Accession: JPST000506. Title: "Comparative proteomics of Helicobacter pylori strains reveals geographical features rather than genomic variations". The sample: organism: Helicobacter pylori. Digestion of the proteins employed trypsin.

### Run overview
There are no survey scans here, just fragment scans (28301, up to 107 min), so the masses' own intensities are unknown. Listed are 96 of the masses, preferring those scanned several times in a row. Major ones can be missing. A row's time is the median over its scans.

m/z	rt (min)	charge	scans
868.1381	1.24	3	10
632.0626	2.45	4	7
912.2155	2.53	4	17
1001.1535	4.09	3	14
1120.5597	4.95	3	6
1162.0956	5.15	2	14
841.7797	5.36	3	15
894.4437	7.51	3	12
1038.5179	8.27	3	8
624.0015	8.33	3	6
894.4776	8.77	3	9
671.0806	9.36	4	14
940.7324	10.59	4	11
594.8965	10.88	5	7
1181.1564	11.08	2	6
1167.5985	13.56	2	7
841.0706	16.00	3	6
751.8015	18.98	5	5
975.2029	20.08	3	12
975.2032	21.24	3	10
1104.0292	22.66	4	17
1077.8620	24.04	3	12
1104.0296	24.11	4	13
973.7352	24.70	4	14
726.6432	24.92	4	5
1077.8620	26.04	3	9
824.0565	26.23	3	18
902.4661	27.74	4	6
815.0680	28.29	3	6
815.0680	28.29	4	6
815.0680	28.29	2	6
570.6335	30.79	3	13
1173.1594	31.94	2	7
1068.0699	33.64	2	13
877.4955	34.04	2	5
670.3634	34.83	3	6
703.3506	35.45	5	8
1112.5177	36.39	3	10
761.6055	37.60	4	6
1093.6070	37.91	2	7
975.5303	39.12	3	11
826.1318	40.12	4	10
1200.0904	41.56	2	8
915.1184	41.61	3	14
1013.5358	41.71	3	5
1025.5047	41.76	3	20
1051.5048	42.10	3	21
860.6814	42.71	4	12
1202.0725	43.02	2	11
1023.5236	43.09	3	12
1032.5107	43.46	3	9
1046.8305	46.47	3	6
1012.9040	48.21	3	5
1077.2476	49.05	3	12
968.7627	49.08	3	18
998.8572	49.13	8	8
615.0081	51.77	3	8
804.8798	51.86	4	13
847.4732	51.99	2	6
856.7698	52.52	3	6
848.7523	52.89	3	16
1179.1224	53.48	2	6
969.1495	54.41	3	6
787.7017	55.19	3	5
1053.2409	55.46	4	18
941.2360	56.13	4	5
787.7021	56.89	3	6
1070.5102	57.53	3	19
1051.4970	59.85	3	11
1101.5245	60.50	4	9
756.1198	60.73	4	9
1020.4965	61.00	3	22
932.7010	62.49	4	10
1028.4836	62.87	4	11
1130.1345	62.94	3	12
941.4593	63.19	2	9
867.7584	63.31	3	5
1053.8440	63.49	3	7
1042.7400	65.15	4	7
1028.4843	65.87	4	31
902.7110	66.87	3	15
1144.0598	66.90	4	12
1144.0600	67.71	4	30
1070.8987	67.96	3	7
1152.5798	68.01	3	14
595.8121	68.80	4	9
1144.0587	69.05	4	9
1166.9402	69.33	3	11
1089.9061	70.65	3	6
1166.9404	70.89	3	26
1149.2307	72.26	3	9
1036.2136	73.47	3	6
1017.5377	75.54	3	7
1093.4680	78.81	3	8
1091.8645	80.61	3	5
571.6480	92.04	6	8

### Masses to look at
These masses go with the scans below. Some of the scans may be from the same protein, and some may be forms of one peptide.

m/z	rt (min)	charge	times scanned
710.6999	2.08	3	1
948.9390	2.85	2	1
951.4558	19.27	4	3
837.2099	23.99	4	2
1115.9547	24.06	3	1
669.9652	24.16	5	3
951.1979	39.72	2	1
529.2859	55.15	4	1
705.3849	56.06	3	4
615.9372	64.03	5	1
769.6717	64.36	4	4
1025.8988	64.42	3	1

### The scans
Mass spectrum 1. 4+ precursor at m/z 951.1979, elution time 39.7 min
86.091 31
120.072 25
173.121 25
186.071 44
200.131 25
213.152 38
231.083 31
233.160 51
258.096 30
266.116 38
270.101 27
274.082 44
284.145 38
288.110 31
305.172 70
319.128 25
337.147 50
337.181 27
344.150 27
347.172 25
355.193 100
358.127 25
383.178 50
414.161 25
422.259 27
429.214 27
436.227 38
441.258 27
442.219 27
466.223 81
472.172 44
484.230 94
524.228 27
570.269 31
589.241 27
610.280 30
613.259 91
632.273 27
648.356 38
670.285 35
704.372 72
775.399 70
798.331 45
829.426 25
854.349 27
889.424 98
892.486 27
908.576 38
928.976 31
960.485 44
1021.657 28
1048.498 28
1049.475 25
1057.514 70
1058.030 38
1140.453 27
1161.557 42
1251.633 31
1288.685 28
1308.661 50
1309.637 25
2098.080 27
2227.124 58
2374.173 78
Matched peaks:
y9: 889.424
y23: 2374.173
y7: 704.372
y21 2+: 1057.514
y8: 775.399
y22: 2227.124
y10: 960.485
y12: 1161.557
y9-H2O 2+: 436.227
y25 2+: 1251.633
y18 2+: 928.976
y21-H2O 2+: 1048.498
internal AGAF: 347.172
Call: QASITMGPSGNGGAAGAFLDAALAQHVFNSANAGNDLSAK
Posterior probability: 0.60
From: Adhesin (alpB, A0PAR7), if the peptide is right

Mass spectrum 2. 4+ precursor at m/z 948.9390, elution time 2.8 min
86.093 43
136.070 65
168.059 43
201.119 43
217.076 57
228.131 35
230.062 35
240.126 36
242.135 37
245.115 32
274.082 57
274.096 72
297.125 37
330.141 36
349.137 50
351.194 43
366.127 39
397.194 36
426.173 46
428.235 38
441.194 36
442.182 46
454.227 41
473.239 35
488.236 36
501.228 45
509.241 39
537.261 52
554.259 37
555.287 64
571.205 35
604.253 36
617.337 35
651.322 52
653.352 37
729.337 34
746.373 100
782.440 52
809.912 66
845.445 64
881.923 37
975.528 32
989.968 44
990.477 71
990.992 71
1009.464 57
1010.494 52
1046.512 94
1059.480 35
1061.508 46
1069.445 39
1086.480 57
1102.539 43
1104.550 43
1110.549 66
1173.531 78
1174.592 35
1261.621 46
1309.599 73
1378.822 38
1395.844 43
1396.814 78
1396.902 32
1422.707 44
Matched peaks:
y19 2+: 1046.512
y11: 1309.599
y18 2+ iso1: 990.477
y14 2+: 809.912
y20 2+: 1110.549
y9: 1009.464
y18 2+: 989.968
y12: 1422.707
y16 2+: 881.923
b10: 1059.480
Call: N[Deamidated]GSWSQGELVSENALQLSEGSPVLHYGQAC[Carbamidomethyl]FEGLK
Posterior probability: 0.60
Other candidates: NGSWSQGELVSEN[Deamidated]ALQLSEGSPVLHYGQAC[Carbamidomethyl]FEGLK 0.10; NGSWSQGELVSENALQLSEGSPVLHYGQAC[Carbamidomethyl]FEGLK picked at isotope +1 0.05; NGSWSQGELVSENALQISEGSPVLHYGQAC[Carbamidomethyl]FEGLK picked at isotope +1 0.05
From: Branched-chain-amino-acid aminotransferase (ilvE, Q9ZJF1)

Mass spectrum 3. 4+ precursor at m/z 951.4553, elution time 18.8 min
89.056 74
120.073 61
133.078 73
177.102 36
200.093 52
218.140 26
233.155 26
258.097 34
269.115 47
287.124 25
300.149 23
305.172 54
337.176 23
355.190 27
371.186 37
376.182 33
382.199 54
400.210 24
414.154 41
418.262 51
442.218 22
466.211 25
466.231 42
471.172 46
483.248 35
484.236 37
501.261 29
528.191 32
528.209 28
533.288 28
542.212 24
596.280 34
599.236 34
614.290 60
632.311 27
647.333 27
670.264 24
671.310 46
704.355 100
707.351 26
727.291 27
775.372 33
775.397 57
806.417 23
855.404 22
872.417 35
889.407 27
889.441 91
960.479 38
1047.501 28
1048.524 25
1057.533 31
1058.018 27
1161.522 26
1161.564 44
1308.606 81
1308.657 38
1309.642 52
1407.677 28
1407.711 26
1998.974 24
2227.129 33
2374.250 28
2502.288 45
Matched peaks:
y7: 704.355
y9: 889.441
y13: 1308.606
b6-H2O: 614.290
y8: 775.397
y4: 418.262
b7-H2O: 671.310
y12: 1161.564
y10: 960.479
b5-NH3: 484.236
y17 2+: 872.417
b5-H2O: 483.248
internal FLD: 376.182
y22: 2227.129
y21 2+: 1057.533
b5: 501.261
y14: 1407.677
y11: 1047.501
y5: 533.288
b6: 632.311
y6: 647.333
y21-H2O 2+: 1048.524
y20: 1998.974
b9-H2O: 855.404
Call: QASITMGPSGN[Deamidated]GGAAGAFLDAALAQHVFNSANAGNDLSAK
Posterior probability: 0.35
Other candidates: QASITMGPSGNGGAAGAFLDAALAQHVFNSANAGNDLSAK picked at isotope +1 0.30
Deamidation and a 13C precursor both add about 1 Da.
From: Adhesin (alpB, A0PAR7), if the peptide is right

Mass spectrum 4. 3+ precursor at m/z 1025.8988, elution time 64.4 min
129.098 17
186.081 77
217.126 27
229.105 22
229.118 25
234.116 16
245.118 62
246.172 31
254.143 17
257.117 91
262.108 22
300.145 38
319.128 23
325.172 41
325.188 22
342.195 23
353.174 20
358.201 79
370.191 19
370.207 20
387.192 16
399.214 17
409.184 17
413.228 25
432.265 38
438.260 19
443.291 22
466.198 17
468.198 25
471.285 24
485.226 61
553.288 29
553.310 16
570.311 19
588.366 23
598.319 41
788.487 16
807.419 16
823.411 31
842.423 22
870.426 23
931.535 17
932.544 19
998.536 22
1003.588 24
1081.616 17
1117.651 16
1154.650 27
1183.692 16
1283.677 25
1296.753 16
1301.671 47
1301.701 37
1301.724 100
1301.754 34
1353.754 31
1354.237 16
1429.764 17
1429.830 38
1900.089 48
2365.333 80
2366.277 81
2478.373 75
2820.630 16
Matched peaks:
y23: 2365.333
y24: 2478.373
b5: 485.226
y19: 1900.089
b6: 598.319
y14: 1301.701
y26 2+: 1353.754
y22 2+: 1154.650
y14-H2O: 1283.677
y11: 1003.588
y6: 588.366
b4: 370.207
y10: 932.544
y9 2+: 438.260
internal FNF: 409.184
y8: 788.487
Call: ANALDLIGFNFPFIIKPNSAGSSLGVSVVK
Posterior probability: 0.90
From: D-alanine--D-alanine ligase (ddl, A0AB37V203)

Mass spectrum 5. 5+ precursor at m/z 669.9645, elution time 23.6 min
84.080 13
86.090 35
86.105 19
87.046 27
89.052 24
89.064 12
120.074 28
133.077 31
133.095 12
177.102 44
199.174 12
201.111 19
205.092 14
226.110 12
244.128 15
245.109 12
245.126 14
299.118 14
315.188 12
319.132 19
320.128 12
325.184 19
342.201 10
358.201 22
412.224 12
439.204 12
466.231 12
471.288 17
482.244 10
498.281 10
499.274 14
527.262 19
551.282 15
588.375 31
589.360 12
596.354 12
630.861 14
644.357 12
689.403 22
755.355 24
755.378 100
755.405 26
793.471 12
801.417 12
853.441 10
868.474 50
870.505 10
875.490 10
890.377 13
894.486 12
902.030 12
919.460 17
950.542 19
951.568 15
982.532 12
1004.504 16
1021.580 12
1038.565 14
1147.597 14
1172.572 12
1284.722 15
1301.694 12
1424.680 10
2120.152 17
Matched peaks:
b7: 755.378
b8: 868.474
y6: 588.375
b5: 527.262
y19 2+: 950.542
internal GVS: 244.128
a5: 499.274
b10: 1038.565
imm. K-NH3: 84.080
b4-NH3: 439.204
y18 2+: 902.030
y14: 1301.694
internal LDL: 342.201
b24 3+: 853.441
Call: NRANALDLIGFNFPFIIKPNSAGSSLGVSVVK
Posterior probability: 0.90
From: D-alanine--D-alanine ligase (ddl, A0AB37V203)

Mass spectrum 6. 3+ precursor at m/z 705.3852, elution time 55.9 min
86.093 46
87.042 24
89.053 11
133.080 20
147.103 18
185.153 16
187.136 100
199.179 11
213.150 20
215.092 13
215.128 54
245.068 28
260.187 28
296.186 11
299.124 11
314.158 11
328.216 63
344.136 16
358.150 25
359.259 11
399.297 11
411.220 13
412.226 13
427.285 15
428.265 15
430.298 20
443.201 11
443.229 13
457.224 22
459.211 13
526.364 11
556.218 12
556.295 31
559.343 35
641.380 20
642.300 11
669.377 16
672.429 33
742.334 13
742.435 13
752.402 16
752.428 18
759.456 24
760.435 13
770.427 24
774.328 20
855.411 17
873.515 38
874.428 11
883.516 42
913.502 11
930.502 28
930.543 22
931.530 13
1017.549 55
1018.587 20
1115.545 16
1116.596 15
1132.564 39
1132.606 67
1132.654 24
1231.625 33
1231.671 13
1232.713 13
Matched peaks:
y10: 1017.549
b8: 883.516
y11: 1132.564
y8: 873.515
y5: 559.343
y6: 672.429
y7: 759.456
b7: 770.427
y9: 930.543
b6: 641.380
y4: 430.298
b7-H2O: 752.428
y11-NH3: 1115.545
b4: 427.285
y12: 1231.671
y7-NH3: 742.435
y9-NH3: 913.502
y3: 359.259
a4: 399.297
b5: 526.364
Call: TILVVDEIVDSGNSLEAVLK
Posterior probability: 0.99
From: Nicotinate phosphoribosyltransferase (BIZ48_04170, A0A1Q9J9U5)

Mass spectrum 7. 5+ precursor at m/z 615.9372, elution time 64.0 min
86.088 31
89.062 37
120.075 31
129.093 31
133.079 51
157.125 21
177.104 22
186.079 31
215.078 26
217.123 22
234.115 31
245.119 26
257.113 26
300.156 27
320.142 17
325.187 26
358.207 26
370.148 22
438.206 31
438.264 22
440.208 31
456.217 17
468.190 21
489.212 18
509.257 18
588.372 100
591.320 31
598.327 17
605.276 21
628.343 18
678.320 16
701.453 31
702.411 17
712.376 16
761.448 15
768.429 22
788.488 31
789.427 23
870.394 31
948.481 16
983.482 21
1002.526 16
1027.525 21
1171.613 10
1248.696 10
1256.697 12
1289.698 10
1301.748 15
The same neutral mass as scan 4, in a different charge state and at about the same time. The peaks in common include scan 4's b6, y6, y8 and y9 2+.
Matched peaks:
y6: 588.372
y8: 788.488
y7: 701.453
y9 2+: 438.264
b8: 768.429
b6: 598.327
Call: ANALDLIGFNFPFIIKPNSAGSSLGVSVVK
Posterior probability: 0.60
From: D-alanine--D-alanine ligase (ddl, A0AB37V203), if the peptide is right

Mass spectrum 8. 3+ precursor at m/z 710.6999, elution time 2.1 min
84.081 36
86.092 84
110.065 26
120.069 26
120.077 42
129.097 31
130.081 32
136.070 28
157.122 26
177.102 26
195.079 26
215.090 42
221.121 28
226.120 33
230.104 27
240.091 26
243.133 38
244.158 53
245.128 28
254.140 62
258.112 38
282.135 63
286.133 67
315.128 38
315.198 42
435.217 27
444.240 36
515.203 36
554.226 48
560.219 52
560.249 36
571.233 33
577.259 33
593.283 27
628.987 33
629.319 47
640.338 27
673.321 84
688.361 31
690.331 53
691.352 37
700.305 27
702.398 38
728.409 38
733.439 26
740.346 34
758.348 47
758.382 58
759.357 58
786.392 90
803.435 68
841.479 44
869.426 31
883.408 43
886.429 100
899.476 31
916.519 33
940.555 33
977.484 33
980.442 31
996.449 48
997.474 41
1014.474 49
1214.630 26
Matched peaks:
y8: 886.429
b6-NH3: 786.392
b5-NH3: 673.321
b6: 803.435
y7: 758.382
y9: 1014.474
y3: 315.198
y9-NH3: 997.474
internal QGE: 315.128
imm. K-NH3: 84.081
y4: 444.240
y7-H2O: 740.346
b4: 577.259
b7: 916.519
b7-NH3: 899.476
Call: [Carbamidomethyl]-QLYDLLLSIQQGEQEAPK
Posterior probability: 0.25
Other candidates: QLYD[Carbamidomethyl]LLLSIQQGEQEAPK 0.10
The peaks do not settle the modification site.
From: Branched-chain-amino-acid aminotransferase (ilvE, Q9ZJF1), if the peptide is right

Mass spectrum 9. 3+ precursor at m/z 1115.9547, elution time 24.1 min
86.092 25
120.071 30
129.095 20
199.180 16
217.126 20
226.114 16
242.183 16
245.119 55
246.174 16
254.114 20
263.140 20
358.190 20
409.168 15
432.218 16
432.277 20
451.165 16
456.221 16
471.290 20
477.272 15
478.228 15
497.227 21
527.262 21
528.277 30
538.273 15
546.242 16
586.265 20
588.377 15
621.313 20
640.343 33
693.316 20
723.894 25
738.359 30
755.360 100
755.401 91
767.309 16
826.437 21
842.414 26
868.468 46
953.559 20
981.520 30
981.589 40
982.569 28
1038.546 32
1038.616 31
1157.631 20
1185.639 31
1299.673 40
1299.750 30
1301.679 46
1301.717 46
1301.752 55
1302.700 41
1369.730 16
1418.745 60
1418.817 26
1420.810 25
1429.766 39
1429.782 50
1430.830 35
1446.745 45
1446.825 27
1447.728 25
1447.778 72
Same neutral mass as scan 5, at another charge and at about the same time. Recurring here: scan 5's b5, b8, y6 and y14.
Matched peaks:
a13: 1418.745
y15: 1429.782
b8: 868.468
y14: 1301.717
b13: 1446.745
b12: 1299.673
b6: 640.343
b11: 1185.639
b7-NH3: 738.359
b5: 527.262
y4: 432.277
a11: 1157.631
y6: 588.377
Call: NRANALDLIGFNFPFIIKPNSAGSSLGVSVVK
Posterior probability: 0.90
From: D-alanine--D-alanine ligase (ddl, A0AB37V203)

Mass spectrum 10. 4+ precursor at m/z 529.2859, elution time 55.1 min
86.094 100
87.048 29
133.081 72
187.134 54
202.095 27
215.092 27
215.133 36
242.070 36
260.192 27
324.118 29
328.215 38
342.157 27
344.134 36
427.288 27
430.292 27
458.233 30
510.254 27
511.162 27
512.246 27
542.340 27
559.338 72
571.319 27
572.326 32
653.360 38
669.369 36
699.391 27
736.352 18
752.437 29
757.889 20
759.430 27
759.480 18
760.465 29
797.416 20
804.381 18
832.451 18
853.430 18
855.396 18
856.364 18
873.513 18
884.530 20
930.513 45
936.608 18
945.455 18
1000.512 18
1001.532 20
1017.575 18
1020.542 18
The same neutral mass as scan 6, in a different charge state. Shared peaks include that scan's b4, y4, y5 and y8.
Matched peaks:
imm. L/I: 86.094
y5: 559.338
y9: 930.513
b3: 328.215
b2: 215.133
y2: 260.192
b4: 427.288
y4: 430.292
y8: 873.513
y10-NH3: 1000.512
y10: 1017.575
Call: TILVVDEIVDSGNSLEAVLK
Posterior probability: 0.90
From: Nicotinate phosphoribosyltransferase (BIZ48_04170, A0A1Q9J9U5)

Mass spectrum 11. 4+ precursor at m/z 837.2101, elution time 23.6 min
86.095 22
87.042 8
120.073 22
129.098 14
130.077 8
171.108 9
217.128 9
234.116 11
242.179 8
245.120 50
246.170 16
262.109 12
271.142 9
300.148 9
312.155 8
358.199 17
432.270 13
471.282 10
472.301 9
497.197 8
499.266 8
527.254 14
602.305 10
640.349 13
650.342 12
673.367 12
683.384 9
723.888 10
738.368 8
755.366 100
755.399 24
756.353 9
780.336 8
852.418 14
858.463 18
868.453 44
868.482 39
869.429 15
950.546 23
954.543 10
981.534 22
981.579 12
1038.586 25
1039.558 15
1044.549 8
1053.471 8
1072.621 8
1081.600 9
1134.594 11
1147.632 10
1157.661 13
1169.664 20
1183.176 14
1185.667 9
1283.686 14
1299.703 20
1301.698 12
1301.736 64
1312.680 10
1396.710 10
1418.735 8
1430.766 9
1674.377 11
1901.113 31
Same neutral mass as scan 5, at another charge and at about the same time. Recurring here: scan 5's b7, b10, y14 and y19 2+.
Matched peaks:
b7: 755.366
b8: 868.453
b10: 1038.586
y19 2+: 950.546
imm. L/I: 86.095
b9: 981.534
b12: 1299.703
y14-H2O: 1283.686
b6: 640.349
b12 2+: 650.342
y14: 1301.698
b13 2+: 723.888
y12-H2O: 1072.621
Call: NRANALDLIGFNFPFIIKPNSAGSSLGVSVVK
Posterior probability: 0.90
From: D-alanine--D-alanine ligase (ddl, A0AB37V203)

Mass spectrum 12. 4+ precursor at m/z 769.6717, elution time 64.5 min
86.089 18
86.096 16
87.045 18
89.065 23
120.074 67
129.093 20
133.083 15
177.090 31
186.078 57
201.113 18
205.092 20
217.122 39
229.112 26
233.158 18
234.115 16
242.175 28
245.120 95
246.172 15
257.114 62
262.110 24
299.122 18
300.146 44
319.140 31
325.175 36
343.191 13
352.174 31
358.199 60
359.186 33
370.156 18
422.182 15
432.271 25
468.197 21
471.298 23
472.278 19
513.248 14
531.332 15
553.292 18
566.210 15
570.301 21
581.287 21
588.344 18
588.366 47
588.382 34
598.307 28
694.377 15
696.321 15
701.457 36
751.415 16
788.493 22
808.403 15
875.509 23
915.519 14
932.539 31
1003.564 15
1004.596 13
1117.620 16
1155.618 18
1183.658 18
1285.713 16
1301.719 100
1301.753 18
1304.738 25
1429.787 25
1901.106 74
Same neutral mass as scan 4, at another charge and at about the same time. The peaks in common include scan 4's b6, y6, y8, y10 and y14.
Matched peaks:
y14: 1301.719
y6: 588.366
y7: 701.457
internal GFN: 319.140
y10: 932.539
b6: 598.307
y15: 1429.787
y4: 432.271
y9: 875.509
y8: 788.493
b5-NH3: 468.197
b6-NH3: 581.287
imm. L/I: 86.096
b7-NH3: 694.377
y11: 1003.564
y10-NH3: 915.519
Call: ANALDLIGFNFPFIIKPNSAGSSLGVSVVK
Posterior probability: 0.90
From: D-alanine--D-alanine ligase (ddl, A0AB37V203)

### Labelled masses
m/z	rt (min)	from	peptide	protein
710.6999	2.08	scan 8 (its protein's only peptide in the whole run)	[Carbamidomethyl]-QLYDLLLSIQQGEQEAPK (only a guess)	ilvE, if the peptide is right (rests on one peptide)
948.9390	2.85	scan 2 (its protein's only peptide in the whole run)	N[Deamidated]GSWSQGELVSENALQLSEGSPVLHYGQAC[Carbamidomethyl]FEGLK (I or L uncertain)	ilvE (rests on one peptide)
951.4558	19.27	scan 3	QASITMGPSGN[Deamidated]GGAAGAFLDAALAQHVFNSANAGNDLSAK (only a guess)	alpB, if the peptide is right
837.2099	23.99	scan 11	NRANALDLIGFNFPFIIKPNSAGSSLGVSVVK	ddl
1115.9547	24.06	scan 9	NRANALDLIGFNFPFIIKPNSAGSSLGVSVVK	ddl
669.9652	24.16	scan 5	NRANALDLIGFNFPFIIKPNSAGSSLGVSVVK	ddl
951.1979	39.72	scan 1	QASITMGPSGNGGAAGAFLDAALAQHVFNSANAGNDLSAK (uncertain)	alpB, if the peptide is right
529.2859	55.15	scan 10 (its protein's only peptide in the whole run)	TILVVDEIVDSGNSLEAVLK	Nicotinate phosphoribosyltransferase (A0A1Q9J9U5) (rests on one peptide)
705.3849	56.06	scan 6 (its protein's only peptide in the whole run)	TILVVDEIVDSGNSLEAVLK	Nicotinate phosphoribosyltransferase (A0A1Q9J9U5) (rests on one peptide)
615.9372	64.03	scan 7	ANALDLIGFNFPFIIKPNSAGSSLGVSVVK (uncertain)	ddl, if the peptide is right
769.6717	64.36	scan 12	ANALDLIGFNFPFIIKPNSAGSSLGVSVVK	ddl
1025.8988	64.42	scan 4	ANALDLIGFNFPFIIKPNSAGSSLGVSVVK	ddl

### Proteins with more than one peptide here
- Scans 4, 5, 9, 11 and 12: 2 peptides of D-alanine--D-alanine ligase (ddl, A0AB37V203). These scans cover residues 154-185 of its 347 residues. Scan 7 may belong here too.